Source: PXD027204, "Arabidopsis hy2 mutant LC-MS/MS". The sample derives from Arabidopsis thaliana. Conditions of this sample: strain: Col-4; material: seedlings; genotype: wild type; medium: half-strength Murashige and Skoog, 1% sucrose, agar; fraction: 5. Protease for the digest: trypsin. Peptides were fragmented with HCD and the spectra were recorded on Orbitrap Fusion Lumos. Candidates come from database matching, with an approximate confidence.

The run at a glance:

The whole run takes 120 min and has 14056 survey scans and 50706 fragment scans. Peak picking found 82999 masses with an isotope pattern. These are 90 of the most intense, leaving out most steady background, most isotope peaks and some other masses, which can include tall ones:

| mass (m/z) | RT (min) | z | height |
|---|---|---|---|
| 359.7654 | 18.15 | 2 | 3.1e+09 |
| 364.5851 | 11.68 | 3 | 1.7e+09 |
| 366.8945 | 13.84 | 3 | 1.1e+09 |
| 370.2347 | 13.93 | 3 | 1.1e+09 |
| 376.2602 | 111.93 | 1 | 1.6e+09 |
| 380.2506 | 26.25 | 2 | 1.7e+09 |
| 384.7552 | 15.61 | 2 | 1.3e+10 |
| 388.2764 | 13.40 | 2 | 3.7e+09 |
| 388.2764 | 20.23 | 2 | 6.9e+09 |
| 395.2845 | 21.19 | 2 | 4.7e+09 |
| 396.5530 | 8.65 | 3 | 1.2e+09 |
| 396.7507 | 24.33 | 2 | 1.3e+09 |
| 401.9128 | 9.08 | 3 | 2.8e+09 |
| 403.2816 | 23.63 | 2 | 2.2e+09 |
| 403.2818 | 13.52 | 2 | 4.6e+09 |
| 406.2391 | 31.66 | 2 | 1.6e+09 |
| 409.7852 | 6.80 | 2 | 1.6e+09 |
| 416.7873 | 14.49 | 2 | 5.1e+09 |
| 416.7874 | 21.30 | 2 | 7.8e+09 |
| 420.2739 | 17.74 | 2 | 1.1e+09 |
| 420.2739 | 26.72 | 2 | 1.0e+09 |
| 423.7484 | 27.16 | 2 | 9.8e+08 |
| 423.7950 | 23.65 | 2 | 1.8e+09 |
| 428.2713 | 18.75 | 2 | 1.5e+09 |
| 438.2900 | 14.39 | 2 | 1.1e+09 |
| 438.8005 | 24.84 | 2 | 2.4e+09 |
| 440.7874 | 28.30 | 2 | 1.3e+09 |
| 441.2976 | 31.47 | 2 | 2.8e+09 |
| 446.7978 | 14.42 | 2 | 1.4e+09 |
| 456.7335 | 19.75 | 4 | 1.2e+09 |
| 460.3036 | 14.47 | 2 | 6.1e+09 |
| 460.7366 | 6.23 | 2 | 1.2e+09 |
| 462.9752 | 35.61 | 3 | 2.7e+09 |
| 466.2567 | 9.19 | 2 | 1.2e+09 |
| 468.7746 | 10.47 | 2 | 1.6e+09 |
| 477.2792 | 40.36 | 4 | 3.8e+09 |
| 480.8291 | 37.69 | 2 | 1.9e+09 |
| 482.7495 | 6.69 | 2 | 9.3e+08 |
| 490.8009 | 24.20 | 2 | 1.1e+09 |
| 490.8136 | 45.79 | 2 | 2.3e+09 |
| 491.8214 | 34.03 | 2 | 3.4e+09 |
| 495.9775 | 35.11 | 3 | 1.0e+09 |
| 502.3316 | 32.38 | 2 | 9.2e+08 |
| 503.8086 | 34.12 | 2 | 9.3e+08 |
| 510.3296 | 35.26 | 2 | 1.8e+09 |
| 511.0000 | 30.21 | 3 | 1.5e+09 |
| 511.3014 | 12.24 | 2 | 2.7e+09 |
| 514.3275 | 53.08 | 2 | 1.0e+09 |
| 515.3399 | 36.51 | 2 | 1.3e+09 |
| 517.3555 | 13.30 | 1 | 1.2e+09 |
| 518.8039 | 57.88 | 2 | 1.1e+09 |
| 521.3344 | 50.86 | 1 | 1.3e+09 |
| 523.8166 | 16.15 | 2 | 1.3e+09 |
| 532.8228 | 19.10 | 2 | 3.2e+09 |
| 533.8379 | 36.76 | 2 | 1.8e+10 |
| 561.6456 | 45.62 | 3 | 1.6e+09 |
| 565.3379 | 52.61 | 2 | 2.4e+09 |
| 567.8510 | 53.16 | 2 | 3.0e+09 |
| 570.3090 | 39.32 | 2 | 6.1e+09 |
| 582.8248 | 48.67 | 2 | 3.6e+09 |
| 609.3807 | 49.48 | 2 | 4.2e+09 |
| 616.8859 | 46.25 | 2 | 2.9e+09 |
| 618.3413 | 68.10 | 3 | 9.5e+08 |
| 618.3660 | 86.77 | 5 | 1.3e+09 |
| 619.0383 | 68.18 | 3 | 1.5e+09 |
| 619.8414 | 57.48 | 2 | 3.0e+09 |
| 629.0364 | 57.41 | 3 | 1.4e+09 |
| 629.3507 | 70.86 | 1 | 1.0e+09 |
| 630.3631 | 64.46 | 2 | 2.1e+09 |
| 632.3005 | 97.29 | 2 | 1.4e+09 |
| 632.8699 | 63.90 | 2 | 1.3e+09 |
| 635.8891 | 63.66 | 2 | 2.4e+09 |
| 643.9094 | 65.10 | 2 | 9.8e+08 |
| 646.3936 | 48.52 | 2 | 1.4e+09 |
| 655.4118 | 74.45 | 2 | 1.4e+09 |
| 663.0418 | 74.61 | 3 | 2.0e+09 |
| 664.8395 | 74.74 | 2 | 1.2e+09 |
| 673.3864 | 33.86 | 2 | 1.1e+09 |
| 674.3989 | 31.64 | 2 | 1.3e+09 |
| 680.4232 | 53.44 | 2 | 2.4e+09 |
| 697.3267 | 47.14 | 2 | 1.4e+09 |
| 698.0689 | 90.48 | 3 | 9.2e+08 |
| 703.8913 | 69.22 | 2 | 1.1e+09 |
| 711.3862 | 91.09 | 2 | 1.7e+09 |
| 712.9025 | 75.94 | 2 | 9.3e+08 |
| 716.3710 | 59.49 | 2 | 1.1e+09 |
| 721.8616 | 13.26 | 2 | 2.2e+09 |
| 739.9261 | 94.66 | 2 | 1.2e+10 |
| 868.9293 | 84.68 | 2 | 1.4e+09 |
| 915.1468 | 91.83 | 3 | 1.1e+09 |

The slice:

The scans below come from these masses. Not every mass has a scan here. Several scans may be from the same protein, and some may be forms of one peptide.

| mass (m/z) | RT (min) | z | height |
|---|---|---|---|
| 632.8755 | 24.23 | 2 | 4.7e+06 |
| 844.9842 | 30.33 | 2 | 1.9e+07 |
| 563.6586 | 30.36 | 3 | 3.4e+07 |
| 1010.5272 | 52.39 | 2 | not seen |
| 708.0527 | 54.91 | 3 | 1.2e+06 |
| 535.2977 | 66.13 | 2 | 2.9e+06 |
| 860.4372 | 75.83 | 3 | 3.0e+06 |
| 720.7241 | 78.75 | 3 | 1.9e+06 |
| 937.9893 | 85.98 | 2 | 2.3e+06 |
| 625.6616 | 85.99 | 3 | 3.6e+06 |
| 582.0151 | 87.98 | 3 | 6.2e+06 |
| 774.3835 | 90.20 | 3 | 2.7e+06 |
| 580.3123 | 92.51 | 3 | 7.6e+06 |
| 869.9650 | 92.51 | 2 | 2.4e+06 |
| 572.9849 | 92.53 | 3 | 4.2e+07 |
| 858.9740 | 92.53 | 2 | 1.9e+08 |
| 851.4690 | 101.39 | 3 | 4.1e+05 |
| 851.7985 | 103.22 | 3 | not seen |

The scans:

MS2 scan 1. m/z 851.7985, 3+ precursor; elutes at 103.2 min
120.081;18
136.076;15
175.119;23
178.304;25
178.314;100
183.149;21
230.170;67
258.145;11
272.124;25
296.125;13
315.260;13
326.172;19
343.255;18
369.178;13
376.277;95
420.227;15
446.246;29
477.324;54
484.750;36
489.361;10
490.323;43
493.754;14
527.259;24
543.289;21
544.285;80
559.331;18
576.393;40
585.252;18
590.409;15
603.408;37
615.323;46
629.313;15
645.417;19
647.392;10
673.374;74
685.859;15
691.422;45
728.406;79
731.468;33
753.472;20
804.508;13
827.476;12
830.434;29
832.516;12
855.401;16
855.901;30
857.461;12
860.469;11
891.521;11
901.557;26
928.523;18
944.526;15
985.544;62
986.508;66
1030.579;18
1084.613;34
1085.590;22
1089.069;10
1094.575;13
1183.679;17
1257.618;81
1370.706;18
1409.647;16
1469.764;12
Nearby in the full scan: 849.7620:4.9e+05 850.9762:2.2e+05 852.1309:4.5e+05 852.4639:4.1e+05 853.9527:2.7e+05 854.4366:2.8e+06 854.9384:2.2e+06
Possible peptides:
- [+229.1629]-TN[+0.9840]LNPSEVGDIVVGTVLAPGSQR (98%)
From: 3-ketoacyl-CoA thiolase 2, peroxisomal (PED1, Q56WD9)
What each peak is:
ion	m/z
y1	175.119
y5	544.285
y6	615.323
y7	728.406
y8	827.476
y9	928.523
y10	985.544
y11	1084.613
y12	1183.679
b2	446.246
b3	559.331
b4	673.374
b6	857.461
b7	986.508
b10	1257.618
b11	1370.706
b12	1469.764
y5-NH3	527.259
internal VGT	258.145
internal VGD	272.124
internal PSEVGD	585.252
cleaved tag	230.170

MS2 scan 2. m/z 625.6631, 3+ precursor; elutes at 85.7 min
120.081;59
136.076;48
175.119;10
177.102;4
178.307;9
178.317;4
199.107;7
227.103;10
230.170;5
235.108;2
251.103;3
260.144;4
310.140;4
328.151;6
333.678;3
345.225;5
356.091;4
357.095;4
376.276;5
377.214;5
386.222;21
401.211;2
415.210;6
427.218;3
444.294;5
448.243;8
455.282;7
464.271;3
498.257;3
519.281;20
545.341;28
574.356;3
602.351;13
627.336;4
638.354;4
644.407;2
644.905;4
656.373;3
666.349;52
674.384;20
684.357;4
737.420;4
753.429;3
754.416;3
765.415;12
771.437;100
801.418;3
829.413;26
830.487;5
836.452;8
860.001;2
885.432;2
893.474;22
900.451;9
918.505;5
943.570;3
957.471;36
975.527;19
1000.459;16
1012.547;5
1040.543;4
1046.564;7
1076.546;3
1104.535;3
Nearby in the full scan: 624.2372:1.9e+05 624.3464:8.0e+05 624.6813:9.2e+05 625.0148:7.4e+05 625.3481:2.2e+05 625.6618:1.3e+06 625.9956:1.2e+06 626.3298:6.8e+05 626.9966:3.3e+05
Possible peptides:
- [+229.1629]-M[+15.9949]AAFYAGFPETVAVR (99%)
From: 3-ketoacyl-CoA thiolase 2, peroxisomal (PED1, Q56WD9)
What each peak is:
ion	m/z
y1	175.119
y3	345.225
y4	444.294
y5	545.341
y6	674.384
y7	771.437
y7²⁺	386.222
y8	918.505
y9	975.527
y10	1046.564
b2	448.243
b3	519.281
b4	666.349
b5	829.413
b6	900.451
b7	957.471
b8	1104.535
y6-H2O	656.373
y7-H2O	753.429
y7-NH3	754.416
y7-H2O²⁺	377.214
b3-CH4SO	455.282
b4-CH4SO	602.351
b5-CH4SO	765.415
b6-CH4SO	836.452
b7-CH4SO	893.474
b8-CH4SO	1040.543
a4	638.354
a5	801.418
a8	1076.546
internal PE-CO	199.107
internal PE	227.103
internal YA	235.108
internal PET-H2O	310.140
internal PET	328.151
internal PETV	427.218
internal PETVA	498.257
immonium F	120.081
immonium Y	136.076
cleaved tag	230.170

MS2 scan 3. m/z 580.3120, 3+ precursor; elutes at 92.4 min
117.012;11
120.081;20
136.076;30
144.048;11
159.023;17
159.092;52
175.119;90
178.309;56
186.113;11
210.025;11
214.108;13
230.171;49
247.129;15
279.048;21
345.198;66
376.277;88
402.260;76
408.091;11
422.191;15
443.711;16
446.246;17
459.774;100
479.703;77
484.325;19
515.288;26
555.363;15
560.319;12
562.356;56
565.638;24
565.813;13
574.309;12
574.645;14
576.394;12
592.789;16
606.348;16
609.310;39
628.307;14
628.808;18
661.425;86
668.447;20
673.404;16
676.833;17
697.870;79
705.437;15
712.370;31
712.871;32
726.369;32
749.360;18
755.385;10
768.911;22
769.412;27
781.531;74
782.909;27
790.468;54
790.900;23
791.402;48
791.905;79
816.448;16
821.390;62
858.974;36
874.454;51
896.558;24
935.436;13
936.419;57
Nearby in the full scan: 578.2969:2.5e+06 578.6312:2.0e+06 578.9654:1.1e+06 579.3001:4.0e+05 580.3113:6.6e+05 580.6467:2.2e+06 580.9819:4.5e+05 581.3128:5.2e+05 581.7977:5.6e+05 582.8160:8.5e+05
Possible peptides:
- [+229.1629]-DTYPDDLLAPVLR plus a sodium ion in place of a proton (+21.982 Da), site not determined (90%)
From: 3-ketoacyl-CoA thiolase 2, peroxisomal (PED1, Q56WD9)
What each peak is:
ion	m/z
y1	175.119
y4	484.325
y5	555.363
y6	668.447
y7	781.531
y8²⁺	459.774
y10²⁺	565.813
y12²⁺	697.870
b1	345.198
b2	446.246
b3	609.310
b5	821.390
precursor-H2O³⁺	574.309
immonium Y	136.076
cleaved tag	230.171
precursor-H2O³⁺ iso1	574.645

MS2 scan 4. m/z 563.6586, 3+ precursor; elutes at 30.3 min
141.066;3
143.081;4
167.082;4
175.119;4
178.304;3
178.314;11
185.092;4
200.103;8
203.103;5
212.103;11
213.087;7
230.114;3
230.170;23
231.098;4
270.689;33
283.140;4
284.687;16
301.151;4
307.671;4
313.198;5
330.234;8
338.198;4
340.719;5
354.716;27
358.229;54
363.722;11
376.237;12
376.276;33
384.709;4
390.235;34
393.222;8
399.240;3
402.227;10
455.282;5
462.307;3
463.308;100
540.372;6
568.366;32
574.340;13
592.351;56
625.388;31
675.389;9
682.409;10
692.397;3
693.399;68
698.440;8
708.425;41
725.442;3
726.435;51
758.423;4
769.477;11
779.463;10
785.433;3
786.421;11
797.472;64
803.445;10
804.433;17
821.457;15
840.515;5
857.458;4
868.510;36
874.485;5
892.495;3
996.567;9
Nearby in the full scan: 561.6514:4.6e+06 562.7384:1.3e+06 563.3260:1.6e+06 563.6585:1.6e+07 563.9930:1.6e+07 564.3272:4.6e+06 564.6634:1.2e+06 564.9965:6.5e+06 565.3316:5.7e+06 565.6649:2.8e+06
Possible peptides:
- [+229.1629]-QPIGTAAQTESK[+229.1629] (99%)
From: Probable aquaporin PIP1-5 (PIP1-5, Q8LAA6)
What each peak is:
ion	m/z
y1	376.276
y2	463.308
y3	592.351
y4	693.399
y5	821.457
y6	892.495
b1	358.229
b2	455.282
b3	568.366
b4	625.388
b5	726.435
b6	797.472
b7	868.510
b8	996.567
y3-H2O	574.340
y4-H2O	675.389
y4-H2O²⁺	338.198
y5-H2O	803.445
y5-NH3	804.433
y5-H2O²⁺	402.227
y6-H2O	874.485
b5-H2O	708.425
b6-H2O	779.463
a1	330.234
a3	540.372
a5	698.440
a6	769.477
a7	840.515
internal AA	143.081
internal AQ	200.103
internal TE-CO	203.103
internal QT-H2O	212.103
internal TE-H2O	213.087
internal QT	230.114
internal TE	231.098
internal AQT-H2O	283.140
internal AQT	301.151
cleaved tag	230.170

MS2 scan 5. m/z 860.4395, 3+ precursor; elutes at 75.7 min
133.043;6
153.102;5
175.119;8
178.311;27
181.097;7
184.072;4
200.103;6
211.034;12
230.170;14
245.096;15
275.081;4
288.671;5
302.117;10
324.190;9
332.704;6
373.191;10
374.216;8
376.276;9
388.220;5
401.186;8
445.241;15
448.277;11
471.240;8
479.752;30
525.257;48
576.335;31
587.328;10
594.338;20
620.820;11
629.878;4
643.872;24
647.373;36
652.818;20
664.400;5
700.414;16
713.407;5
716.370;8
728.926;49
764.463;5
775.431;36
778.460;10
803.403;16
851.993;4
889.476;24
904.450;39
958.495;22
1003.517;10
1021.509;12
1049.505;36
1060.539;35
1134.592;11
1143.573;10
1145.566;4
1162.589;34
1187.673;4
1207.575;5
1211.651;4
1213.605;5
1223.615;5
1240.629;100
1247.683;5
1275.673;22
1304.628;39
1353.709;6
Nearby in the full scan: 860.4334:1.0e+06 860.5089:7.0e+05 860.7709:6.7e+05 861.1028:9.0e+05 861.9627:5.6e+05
Possible peptides:
- [+229.1629]-FAQAQNC[+57.0215]LLPM[+15.9949]GVTSENVAQR (99%)
From: 3-ketoacyl-CoA thiolase 2, peroxisomal (PED1, Q56WD9)
What each peak is:
ion	m/z
y1	175.119
y3	374.216
y5	587.328
y6	716.370
y7	803.403
y8	904.450
y9	1003.517
y10	1060.539
y11	1207.575
y12	1304.628
y12²⁺	652.818
b2	448.277
b3	576.335
b4	647.373
b5	775.431
b6	889.476
b7	1049.505
b8	1162.589
b9	1275.673
y11-CH4SO	1143.573
y12-CH4SO	1240.629
y12-CH4SO²⁺	620.820
y13-CH4SO	1353.709
b8-NH3	1145.566
a7	1021.509
a8	1134.592
a9	1247.683
internal AQ	200.103
internal PM[+15.9949]	245.096
internal NC[+57.0215]	275.081
internal PM[+15.9949]G	302.117
internal PM[+15.9949]GV	401.186
immonium C(cam)	133.043
cleaved tag	230.170

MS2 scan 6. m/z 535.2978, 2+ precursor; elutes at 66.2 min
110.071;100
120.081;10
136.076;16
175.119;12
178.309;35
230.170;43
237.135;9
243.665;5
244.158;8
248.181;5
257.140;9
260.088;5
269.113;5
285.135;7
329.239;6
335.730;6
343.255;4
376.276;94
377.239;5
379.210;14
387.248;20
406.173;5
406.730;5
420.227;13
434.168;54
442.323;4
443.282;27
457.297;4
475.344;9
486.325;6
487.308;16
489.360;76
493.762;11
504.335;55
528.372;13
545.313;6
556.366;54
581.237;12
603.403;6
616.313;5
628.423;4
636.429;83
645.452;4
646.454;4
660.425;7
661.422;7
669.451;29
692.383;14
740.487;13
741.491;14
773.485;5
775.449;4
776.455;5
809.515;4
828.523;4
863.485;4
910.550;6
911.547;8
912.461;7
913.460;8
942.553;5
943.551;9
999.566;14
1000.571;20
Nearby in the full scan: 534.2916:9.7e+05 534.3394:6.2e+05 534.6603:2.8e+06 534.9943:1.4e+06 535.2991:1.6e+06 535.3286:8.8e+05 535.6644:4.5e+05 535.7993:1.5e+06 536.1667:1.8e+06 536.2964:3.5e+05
Possible peptides: none found
Several fragments fit a peptide of similar m/z: [+229.1629]-VNILASDGVQK[+229.1629], 3+, precursor 534.66. Ions: y1 376.276, b2 443.282, y2 504.335, b3 556.366, y3 603.403, y4 660.425, b4 669.451, b5 740.487, y5 775.449, b8 999.566

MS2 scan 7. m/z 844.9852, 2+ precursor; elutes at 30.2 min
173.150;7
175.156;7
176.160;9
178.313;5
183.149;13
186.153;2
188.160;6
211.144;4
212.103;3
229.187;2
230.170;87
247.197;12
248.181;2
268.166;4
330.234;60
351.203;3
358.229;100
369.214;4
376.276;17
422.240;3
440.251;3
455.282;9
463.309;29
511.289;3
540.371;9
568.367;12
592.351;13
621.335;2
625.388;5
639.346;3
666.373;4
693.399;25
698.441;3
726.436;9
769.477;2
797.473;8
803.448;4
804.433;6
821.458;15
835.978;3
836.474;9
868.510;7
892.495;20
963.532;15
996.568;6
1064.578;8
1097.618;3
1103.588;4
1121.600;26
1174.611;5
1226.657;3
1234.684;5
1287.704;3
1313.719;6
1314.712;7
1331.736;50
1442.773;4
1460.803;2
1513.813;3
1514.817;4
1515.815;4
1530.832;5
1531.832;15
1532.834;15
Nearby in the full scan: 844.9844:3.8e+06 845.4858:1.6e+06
The same neutral mass as scan 4, in a different charge state and at about the same time. Shared peaks include that scan's b7, b8, y1, y2, y3, y4, y5 and y6.
Possible peptides:
- [+229.1629]-QPIGTAAQTESK[+229.1629] (99%)
From: Probable aquaporin PIP1-5 (PIP1-5, Q8LAA6)
What each peak is:
ion	m/z
y1	376.276
y2	463.309
y3	592.351
y4	693.399
y5	821.458
y6	892.495
y7	963.532
y8	1064.578
y9	1121.600
y10	1234.684
y11	1331.736
y11²⁺	666.373
b1	358.229
b2	455.282
b3	568.367
b4	625.388
b5	726.436
b6	797.473
b7	868.510
b8	996.568
b9	1097.618
b10	1226.657
y5-H2O	803.448
y5-NH3	804.433
y9-H2O	1103.588
y11-H2O	1313.719
y11-NH3	1314.712
a1	330.234
a3	540.371
a5	698.441
a6	769.477
precursor-H2O²⁺	835.978
precursor-NH3²⁺	836.474
internal PI-CO	183.149
internal PI	211.144
internal PIG	268.166
internal PIGT	369.214
internal PIGTA	440.251
internal PIGTAA	511.289
cleaved tag	230.170

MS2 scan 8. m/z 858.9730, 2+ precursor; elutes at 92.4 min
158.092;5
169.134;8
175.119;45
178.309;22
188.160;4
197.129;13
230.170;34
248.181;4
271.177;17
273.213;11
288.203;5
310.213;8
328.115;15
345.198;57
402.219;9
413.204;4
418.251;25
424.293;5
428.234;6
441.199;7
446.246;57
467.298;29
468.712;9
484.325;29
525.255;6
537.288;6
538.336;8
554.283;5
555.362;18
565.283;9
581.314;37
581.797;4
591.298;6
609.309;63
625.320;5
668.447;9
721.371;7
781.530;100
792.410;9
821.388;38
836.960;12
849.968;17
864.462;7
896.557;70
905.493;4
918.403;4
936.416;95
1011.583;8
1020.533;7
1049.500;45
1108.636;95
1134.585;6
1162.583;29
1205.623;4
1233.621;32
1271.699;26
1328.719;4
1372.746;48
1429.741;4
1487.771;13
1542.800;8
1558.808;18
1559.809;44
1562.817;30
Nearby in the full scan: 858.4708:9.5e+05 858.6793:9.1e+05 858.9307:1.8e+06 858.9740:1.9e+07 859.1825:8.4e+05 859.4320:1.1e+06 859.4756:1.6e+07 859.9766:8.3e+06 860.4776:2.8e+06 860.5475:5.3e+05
Against scan 3, the neutral mass is about 21.98 Da lighter. Shared peaks include that scan's b2, b3, b5, y1, y4, y5, y6 and y7.
Possible peptides:
- [+229.1629]-DTYPDDLLAPVLR (99%)
From: 3-ketoacyl-CoA thiolase 2, peroxisomal (PED1, Q56WD9)
What each peak is:
ion	m/z
y1	175.119
y2	288.203
y4	484.325
y5	555.362
y6	668.447
y7	781.530
y8	896.557
y9	1011.583
y10	1108.636
y11	1271.699
y12	1372.746
b1	345.198
b2	446.246
b3	609.309
b5	821.388
b6	936.416
b7	1049.500
b8	1162.583
b9	1233.621
b11	1429.741
y1-NH3	158.092
y2-NH3	271.177
y4-NH3	467.298
y5-NH3	538.336
b2-H2O	428.234
b3-H2O	591.298
b6-H2O	918.403
a2	418.251
a3	581.314
a8	1134.585
a9	1205.623
precursor-H2O²⁺	849.968
internal PV-CO	169.134
internal PV	197.129
internal PVL	310.213
internal PDD	328.115
internal PDDL	441.199
internal PDDLL	554.283
internal PDDLLA	625.320
cleaved tag	230.170

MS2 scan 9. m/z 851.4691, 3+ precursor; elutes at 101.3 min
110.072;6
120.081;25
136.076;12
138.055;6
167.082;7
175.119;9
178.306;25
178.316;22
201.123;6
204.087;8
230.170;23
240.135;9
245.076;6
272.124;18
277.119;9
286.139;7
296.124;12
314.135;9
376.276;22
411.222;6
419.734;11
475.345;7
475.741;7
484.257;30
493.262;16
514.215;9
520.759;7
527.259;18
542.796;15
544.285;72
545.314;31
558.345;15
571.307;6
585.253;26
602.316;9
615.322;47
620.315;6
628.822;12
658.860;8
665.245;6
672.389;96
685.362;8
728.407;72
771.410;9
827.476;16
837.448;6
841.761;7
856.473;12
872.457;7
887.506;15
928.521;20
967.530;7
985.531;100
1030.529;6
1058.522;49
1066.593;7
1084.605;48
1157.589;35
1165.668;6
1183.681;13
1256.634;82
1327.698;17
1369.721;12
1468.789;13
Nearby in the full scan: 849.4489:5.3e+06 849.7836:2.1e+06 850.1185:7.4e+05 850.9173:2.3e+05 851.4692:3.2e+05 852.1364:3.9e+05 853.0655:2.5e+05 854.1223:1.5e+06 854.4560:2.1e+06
Against scan 1, this peptide measures about 0.99 Da lighter. Recurring here: that scan's y1, y5, y6, y7, y8, y9 and y12. Moved by the same mass: scan 1's b3 to 558.345, b4 to 672.389, b6 to 856.473, b10 to 1256.634, b11 to 1369.721.
Possible peptides:
- [+229.1629]-TNLNPSEVGDIVVGTVLAPGSQR (99%)
From: 3-ketoacyl-CoA thiolase 2, peroxisomal (PED1, Q56WD9)
What each peak is:
ion	m/z
y1	175.119
y5	544.285
y6	615.322
y7	728.407
y8	827.476
y9	928.521
y12	1183.681
b3	558.345
b4	672.389
b6	856.473
b10	1256.634
b11	1369.721
b12	1468.789
y5-NH3	527.259
y10-H2O	967.530
y12-H2O	1165.668
internal TV	201.123
internal VGD	272.124
internal EVG	286.139
internal PSE-H2O	296.124
internal PSE	314.135
internal PSEVGD	585.253
cleaved tag	230.170

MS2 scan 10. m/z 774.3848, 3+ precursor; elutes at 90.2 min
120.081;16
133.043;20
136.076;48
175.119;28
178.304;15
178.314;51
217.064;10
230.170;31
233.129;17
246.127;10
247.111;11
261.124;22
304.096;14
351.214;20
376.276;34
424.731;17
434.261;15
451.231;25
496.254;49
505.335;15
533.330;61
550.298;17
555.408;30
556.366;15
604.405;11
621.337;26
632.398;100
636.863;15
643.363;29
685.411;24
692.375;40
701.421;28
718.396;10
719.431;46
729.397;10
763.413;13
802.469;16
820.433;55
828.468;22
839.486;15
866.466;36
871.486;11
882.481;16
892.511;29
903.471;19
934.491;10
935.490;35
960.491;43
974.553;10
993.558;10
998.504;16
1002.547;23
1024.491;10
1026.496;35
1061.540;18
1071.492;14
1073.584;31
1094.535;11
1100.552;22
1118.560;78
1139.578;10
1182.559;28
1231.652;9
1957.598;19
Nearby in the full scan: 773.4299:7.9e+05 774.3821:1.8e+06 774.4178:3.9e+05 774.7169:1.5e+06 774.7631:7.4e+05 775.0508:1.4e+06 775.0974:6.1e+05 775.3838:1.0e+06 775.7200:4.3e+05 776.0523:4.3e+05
Possible peptides:
- [+229.1629]-FGVVSM[+15.9949]C[+57.0215]IGTGM[+15.9949]GAAAVFER (99%)
From: 3-ketoacyl-CoA thiolase 2, peroxisomal (PED1, Q56WD9)
What each peak is:
ion	m/z
y1	175.119
y3	451.231
y4	550.298
y5	621.337
y6	692.375
y7	763.413
y8	820.433
y10	1024.491
y12	1182.559
b2	434.261
b3	533.330
b4	632.398
b5	719.431
b6	866.466
b7	1026.496
b8	1139.578
y9-CH4SO	903.471
y10-CH4SO	960.491
y11-CH4SO	1061.540
y12-CH4SO	1118.560
y13-CH4SO	1231.652
b5-H2O	701.421
b6-CH4SO	802.469
a3	505.335
a4	604.405
a7	998.504
immonium F	120.081
immonium C(cam)	133.043
cleaved tag	230.170

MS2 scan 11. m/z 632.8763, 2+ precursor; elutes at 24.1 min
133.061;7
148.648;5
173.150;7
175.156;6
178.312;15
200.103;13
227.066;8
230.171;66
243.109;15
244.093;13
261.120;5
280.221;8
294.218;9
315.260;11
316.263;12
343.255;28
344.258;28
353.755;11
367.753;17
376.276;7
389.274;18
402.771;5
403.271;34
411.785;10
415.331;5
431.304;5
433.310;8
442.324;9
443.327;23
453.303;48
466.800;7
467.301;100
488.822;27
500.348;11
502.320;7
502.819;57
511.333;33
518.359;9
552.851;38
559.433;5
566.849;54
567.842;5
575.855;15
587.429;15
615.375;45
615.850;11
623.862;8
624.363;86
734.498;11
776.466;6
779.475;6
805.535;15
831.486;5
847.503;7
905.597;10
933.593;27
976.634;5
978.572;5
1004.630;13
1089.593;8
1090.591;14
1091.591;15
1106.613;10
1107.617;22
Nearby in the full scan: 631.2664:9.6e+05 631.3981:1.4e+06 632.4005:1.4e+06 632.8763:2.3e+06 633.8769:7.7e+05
Possible peptides:
- [+229.1629]-K[+229.1629]FAQAQN (99%)
From: 3-ketoacyl-CoA thiolase 2, peroxisomal (PED1, Q56WD9)
What each peak is:
ion	m/z
y1	133.061
y2	261.120
b1	587.429
b2	734.498
b3	805.535
b4	933.593
b4²⁺	467.301
b5	1004.630
b5²⁺	502.819
b6²⁺	566.849
y2-H2O	243.109
y2-NH3	244.093
a1	559.433
a4	905.597
a5	976.634
precursor-NH3²⁺	624.363
cleaved tag	230.171

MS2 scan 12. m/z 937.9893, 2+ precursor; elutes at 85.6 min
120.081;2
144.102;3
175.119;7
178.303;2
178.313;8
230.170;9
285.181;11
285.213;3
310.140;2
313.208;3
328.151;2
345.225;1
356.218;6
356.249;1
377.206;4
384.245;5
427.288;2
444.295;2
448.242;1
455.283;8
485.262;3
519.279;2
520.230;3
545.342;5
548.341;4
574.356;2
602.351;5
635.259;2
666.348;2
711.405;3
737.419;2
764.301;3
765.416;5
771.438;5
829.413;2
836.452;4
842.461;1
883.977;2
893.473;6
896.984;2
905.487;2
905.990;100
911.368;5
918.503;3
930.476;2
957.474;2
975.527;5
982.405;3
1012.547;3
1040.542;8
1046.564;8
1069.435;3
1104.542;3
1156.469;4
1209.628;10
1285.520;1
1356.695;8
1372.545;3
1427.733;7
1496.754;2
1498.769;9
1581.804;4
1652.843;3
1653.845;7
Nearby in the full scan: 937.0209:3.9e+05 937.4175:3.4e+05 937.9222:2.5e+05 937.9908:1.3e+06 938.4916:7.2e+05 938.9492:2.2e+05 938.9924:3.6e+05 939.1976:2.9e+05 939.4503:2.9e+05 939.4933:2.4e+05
Same neutral mass as scan 2, at another charge and at about the same time. Recurring here: that scan's y1, y3, y4, y5, y7, y8, y9 and y10.
Possible peptides:
- [+229.1629]-M[+15.9949]AAFYAGFPETVAVR (99%)
From: 3-ketoacyl-CoA thiolase 2, peroxisomal (PED1, Q56WD9)
What each peak is:
ion	m/z
y1	175.119
y3	345.225
y4	444.295
y5	545.342
y7	771.438
y8	918.503
y9	975.527
y10	1046.564
y11	1209.628
y12	1356.695
y13	1427.733
y14	1498.769
b1	377.206
b2	448.242
b3	519.279
b4	666.348
b5	829.413
b7	957.474
b8	1104.542
b2-CH4SO	384.245
b3-CH4SO	455.283
b4-CH4SO	602.351
b5-CH4SO	765.416
b6-CH4SO	836.452
b7-CH4SO	893.473
b8-CH4SO	1040.542
precursor-CH4SO²⁺	905.990
internal PET-H2O	310.140
internal PET	328.151
immonium F	120.081
cleaved tag	230.170

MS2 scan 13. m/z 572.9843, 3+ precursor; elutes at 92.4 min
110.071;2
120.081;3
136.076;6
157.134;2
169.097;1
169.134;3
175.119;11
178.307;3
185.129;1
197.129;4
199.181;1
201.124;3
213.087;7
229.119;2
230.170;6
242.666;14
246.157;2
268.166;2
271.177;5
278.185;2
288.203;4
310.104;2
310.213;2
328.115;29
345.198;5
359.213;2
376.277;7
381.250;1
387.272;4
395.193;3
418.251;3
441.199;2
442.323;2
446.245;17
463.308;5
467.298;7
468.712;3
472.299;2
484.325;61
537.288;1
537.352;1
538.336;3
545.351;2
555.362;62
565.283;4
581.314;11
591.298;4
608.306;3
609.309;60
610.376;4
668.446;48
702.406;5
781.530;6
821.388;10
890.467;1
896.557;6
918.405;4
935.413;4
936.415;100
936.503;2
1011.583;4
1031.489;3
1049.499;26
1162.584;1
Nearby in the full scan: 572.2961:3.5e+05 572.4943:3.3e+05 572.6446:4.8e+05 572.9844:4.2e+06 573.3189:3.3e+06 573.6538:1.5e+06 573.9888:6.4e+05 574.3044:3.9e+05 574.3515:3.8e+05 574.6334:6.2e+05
The same neutral mass as scan 8, in a different charge state and at about the same time. Shared peaks include scan 8's y1, y2, y4, y5, y6, y7, y8 and y9.
Possible peptides:
- [+229.1629]-DTYPDDLLAPVLR (99%)
From: 3-ketoacyl-CoA thiolase 2, peroxisomal (PED1, Q56WD9)
What each peak is:
ion	m/z
y1	175.119
y2	288.203
y3	387.272
y4	484.325
y4²⁺	242.666
y5	555.362
y5²⁺	278.185
y6	668.446
y7	781.530
y8	896.557
y9	1011.583
b1	345.198
b2	446.245
b3	609.309
b5	821.388
b6	936.415
b7	1049.499
b8	1162.584
y2-NH3	271.177
y4-NH3	467.298
y5-NH3	538.336
b3-H2O	591.298
b6-H2O	918.405
b7-H2O	1031.489
a2	418.251
a3	581.314
internal LA-CO	157.134
internal AP	169.097
internal PV-CO	169.134
internal LA	185.129
internal PV	197.129
internal DL-CO	201.124
internal PD	213.087
internal DL	229.119
internal APV	268.166
internal PVL	310.213
internal PDD	328.115
internal LAPV	381.250
internal PDDL	441.199
immonium Y	136.076
cleaved tag	230.170

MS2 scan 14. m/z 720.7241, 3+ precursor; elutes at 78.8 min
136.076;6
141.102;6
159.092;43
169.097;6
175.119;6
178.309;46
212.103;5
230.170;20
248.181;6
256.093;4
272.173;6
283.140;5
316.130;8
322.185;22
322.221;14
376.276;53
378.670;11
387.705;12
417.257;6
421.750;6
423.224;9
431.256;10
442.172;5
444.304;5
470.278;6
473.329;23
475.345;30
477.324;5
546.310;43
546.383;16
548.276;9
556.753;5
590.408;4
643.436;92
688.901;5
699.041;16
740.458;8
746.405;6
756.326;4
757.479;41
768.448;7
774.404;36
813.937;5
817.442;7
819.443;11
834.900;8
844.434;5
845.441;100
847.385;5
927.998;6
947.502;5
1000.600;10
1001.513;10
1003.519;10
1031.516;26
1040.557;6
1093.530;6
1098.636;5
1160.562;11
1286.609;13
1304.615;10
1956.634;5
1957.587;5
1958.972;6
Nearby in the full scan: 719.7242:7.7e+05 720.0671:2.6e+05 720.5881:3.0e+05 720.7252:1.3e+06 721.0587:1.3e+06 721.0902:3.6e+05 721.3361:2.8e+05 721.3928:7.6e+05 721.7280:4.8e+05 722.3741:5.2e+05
Possible peptides:
- [+229.1629]-TTNPMAWEGSVNPAVK[+229.1629] (99%)
From: 3-ketoacyl-CoA thiolase 2, peroxisomal (PED1, Q56WD9)
What each peak is:
ion	m/z
y1	376.276
y2	475.345
y3	546.383
y4	643.436
y4²⁺	322.221
y5	757.479
y8	1000.600
b3	546.310
b5	774.404
b6	845.441
b7	1031.516
b8	1160.562
b10	1304.615
y5-NH3	740.458
b10-H2O	1286.609
a5	746.405
a6	817.442
a7	1003.519
internal PA-CO	141.102
internal PA	169.097
internal NP	212.103
internal NPA	283.140
internal WE	316.130
immonium W	159.092
cleaved tag	230.170

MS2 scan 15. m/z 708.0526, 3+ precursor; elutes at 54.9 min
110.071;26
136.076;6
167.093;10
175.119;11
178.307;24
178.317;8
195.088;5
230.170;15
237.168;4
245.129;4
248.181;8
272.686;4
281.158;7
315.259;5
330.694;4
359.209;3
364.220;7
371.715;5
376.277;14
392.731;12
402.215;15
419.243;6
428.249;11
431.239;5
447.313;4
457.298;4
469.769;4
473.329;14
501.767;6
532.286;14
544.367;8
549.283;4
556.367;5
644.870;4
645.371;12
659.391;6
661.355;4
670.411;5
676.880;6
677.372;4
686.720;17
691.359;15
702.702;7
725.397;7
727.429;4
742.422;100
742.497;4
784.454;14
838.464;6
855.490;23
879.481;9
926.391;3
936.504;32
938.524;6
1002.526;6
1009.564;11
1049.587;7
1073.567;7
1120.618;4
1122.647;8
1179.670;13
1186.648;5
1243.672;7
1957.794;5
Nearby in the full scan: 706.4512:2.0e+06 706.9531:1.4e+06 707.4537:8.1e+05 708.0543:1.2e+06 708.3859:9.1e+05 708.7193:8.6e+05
Possible peptides:
- [+229.1629]-INVNGGAM[+15.9949]AIGHPLGATGAR (99%)
From: 3-ketoacyl-CoA thiolase 2, peroxisomal (PED1, Q56WD9)
What each peak is:
ion	m/z
y1	175.119
y6	532.286
y7	645.371
y8	742.422
y8²⁺	371.715
y9	879.481
y10	936.504
y11	1049.587
y12	1120.618
b2	457.298
b3	556.367
b4	670.411
b5	727.429
b6	784.454
b7	855.490
b8	1002.526
b9	1073.567
b10	1186.648
b11	1243.672
y8-NH3	725.397
y9-H2O²⁺	431.239
b7-NH3	838.464
b8-CH4SO	938.524
b9-CH4SO	1009.564
b10-CH4SO	1122.647
b11-CH4SO	1179.670
a1	315.259
precursor-CH4SO³⁺	686.720
internal GH-CO	167.093
internal GH	195.088
immonium H	110.071
cleaved tag	230.170

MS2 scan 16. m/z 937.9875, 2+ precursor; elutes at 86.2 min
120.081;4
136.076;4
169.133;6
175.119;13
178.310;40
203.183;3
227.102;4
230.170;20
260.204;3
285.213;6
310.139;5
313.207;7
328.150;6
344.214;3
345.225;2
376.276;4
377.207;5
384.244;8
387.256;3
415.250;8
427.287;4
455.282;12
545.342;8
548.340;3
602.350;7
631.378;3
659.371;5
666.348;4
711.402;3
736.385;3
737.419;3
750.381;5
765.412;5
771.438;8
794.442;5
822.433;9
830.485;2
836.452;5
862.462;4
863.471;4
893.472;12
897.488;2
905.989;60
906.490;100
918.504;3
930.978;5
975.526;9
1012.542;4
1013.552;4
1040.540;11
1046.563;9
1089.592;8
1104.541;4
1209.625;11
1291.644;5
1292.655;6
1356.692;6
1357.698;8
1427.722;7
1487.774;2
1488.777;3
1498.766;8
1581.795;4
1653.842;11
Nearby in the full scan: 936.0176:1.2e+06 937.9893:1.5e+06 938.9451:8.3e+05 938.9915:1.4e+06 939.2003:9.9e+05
Same precursor as scan 12. Recurring here: scan 12's y7, y8, y9, y10, y11, y12, y13 and y14.
Possible peptides:
- [+229.1629]-M[+15.9949]AAFYAGFPETVAVR (99%)
From: 3-ketoacyl-CoA thiolase 2, peroxisomal (PED1, Q56WD9)
What each peak is:
ion	m/z
y1	175.119
y3	345.225
y5	545.342
y7	771.438
y8	918.504
y9	975.526
y10	1046.563
y11	1209.625
y12	1356.692
y13	1427.722
y14	1498.766
b1	377.207
b4	666.348
b8	1104.541
b2-CH4SO	384.244
b3-CH4SO	455.282
b4-CH4SO	602.350
b5-CH4SO	765.412
b6-CH4SO	836.452
b7-CH4SO	893.472
b8-CH4SO	1040.540
precursor-CH4SO²⁺	905.989
immonium F	120.081
immonium Y	136.076
cleaved tag	230.170
precursor-CH4SO²⁺ iso1	906.490
y12 iso1	1357.698

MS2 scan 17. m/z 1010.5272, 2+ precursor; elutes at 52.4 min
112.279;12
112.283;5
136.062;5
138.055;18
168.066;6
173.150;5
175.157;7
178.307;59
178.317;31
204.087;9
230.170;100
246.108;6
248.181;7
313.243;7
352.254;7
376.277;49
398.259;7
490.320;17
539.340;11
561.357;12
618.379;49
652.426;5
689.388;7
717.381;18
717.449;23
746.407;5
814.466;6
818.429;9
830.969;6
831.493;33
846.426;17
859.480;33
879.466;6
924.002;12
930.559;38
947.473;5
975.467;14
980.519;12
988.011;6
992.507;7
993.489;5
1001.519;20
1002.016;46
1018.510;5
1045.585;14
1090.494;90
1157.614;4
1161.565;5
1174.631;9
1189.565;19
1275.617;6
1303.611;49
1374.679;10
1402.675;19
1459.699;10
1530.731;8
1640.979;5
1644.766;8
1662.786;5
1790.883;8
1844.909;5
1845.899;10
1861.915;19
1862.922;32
Possible peptides:
- [+42.0106]-MEGK[+229.1629]EEDVNVGANK[+229.1629] (99%)
From: Probable aquaporin PIP1-5 (PIP1-5, Q8LAA6)
What each peak is:
ion	m/z
y1	376.277
y2	490.320
y3	561.357
y4	618.379
y5	717.449
y6	831.493
y7	930.559
y8	1045.585
y9	1174.631
y11²⁺	830.969
y12²⁺	859.480
y13²⁺	924.002
b4	717.381
b5	846.426
b6	975.467
b7	1090.494
b8	1189.565
b9	1303.611
b10	1402.675
b11	1459.699
b12	1530.731
b13	1644.766
y6-NH3	814.466
y9-NH3	1157.614
a4	689.388
a5	818.429
a6	947.473
a8	1161.565
a9	1275.617
a10	1374.679
precursor-H2O²⁺	1001.519
precursor-NH3²⁺	1002.016
cleaved tag	230.170

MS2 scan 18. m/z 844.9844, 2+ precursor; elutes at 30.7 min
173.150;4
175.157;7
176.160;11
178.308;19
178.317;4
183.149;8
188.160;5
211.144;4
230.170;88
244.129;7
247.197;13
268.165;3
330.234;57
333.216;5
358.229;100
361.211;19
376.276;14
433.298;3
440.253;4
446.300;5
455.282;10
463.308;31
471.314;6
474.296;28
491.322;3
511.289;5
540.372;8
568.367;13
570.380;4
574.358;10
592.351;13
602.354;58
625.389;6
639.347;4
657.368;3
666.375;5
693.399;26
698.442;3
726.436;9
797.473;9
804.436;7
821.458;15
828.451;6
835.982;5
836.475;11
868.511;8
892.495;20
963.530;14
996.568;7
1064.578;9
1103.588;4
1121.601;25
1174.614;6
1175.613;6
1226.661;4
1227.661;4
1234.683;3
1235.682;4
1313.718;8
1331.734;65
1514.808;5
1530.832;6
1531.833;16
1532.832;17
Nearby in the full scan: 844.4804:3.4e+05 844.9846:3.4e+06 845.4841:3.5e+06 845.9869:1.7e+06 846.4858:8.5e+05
Same neutral mass as scan 4, at another charge and at about the same time. The peaks in common include that scan's b7, b8, y1, y2, y3, y4, y5 and y6.
Possible peptides:
- [+229.1629]-QPIGTAAQTESK[+229.1629] (99%)
From: Probable aquaporin PIP1-5 (PIP1-5, Q8LAA6)
What each peak is:
ion	m/z
y1	376.276
y2	463.308
y3	592.351
y4	693.399
y5	821.458
y6	892.495
y7	963.530
y8	1064.578
y9	1121.601
y10	1234.683
y11	1331.734
y11²⁺	666.375
b1	358.229
b2	455.282
b3	568.367
b4	625.389
b5	726.436
b6	797.473
b7	868.511
b8	996.568
b10	1226.661
y5-NH3	804.436
y9-H2O	1103.588
y11-H2O	1313.718
y11-H2O²⁺	657.368
a1	330.234
a3	540.372
a5	698.442
precursor-H2O²⁺	835.982
precursor-NH3²⁺	836.475
internal PI-CO	183.149
internal PI	211.144
internal TAA	244.129
internal PIG	268.165
internal PIGTA	440.253
internal PIGTAA	511.289
cleaved tag	230.170
b10 iso1	1227.661
y10 iso1	1235.682

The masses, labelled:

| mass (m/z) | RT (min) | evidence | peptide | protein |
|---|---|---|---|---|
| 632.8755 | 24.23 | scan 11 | [+229.1629]-K[+229.1629]FAQAQN | PED1 |
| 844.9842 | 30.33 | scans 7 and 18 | [+229.1629]-QPIGTAAQTESK[+229.1629] | PIP1-5 |
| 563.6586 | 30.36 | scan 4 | [+229.1629]-QPIGTAAQTESK[+229.1629] | PIP1-5 |
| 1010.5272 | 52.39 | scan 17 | [+42.0106]-MEGK[+229.1629]EEDVNVGANK[+229.1629] | PIP1-5 |
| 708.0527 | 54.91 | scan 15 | [+229.1629]-INVNGGAM[+15.9949]AIGHPLGATGAR | PED1 |
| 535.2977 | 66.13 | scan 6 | no label | - |
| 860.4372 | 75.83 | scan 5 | [+229.1629]-FAQAQNC[+57.0215]LLPM[+15.9949]GVTSENVAQR | PED1 |
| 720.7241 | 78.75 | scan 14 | [+229.1629]-TTNPMAWEGSVNPAVK[+229.1629] | PED1 |
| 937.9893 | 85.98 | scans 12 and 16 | [+229.1629]-M[+15.9949]AAFYAGFPETVAVR | PED1 |
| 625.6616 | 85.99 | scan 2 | [+229.1629]-M[+15.9949]AAFYAGFPETVAVR | PED1 |
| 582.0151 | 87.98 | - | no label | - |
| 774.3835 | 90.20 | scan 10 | [+229.1629]-FGVVSM[+15.9949]C[+57.0215]IGTGM[+15.9949]GAAAVFER | PED1 |
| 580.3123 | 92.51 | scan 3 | [+229.1629]-DTYPDDLLAPVLR plus a sodium ion in place of a proton (+21.982 Da), site not determined | PED1 |
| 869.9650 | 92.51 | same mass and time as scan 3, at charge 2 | [+229.1629]-DTYPDDLLAPVLR with a sodium ion in place of a proton (+21.982 Da) (unlocalised) | PED1 |
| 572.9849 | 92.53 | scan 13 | [+229.1629]-DTYPDDLLAPVLR | PED1 |
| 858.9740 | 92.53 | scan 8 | [+229.1629]-DTYPDDLLAPVLR | PED1 |
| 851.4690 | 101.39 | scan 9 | [+229.1629]-TNLNPSEVGDIVVGTVLAPGSQR | PED1 |
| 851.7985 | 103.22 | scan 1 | [+229.1629]-TN[+0.9840]LNPSEVGDIVVGTVLAPGSQR | PED1 |

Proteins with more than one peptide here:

- Scans 1, 2, 3, 5, 8, 9, 10, 11, 12, 13, 14, 15 and 16: 8 peptides of 3-ketoacyl-CoA thiolase 2, peroxisomal (PED1, Q56WD9). These scans cover residues 72-84, 90-112, 118-132, 169-206, 382-401 and 419-438 of its 462 residues.
- Scans 4, 7, 17 and 18: 2 peptides of Probable aquaporin PIP1-5 (PIP1-5, Q8LAA6). These scans cover residues 1-14 and 19-30 of its 287 residues.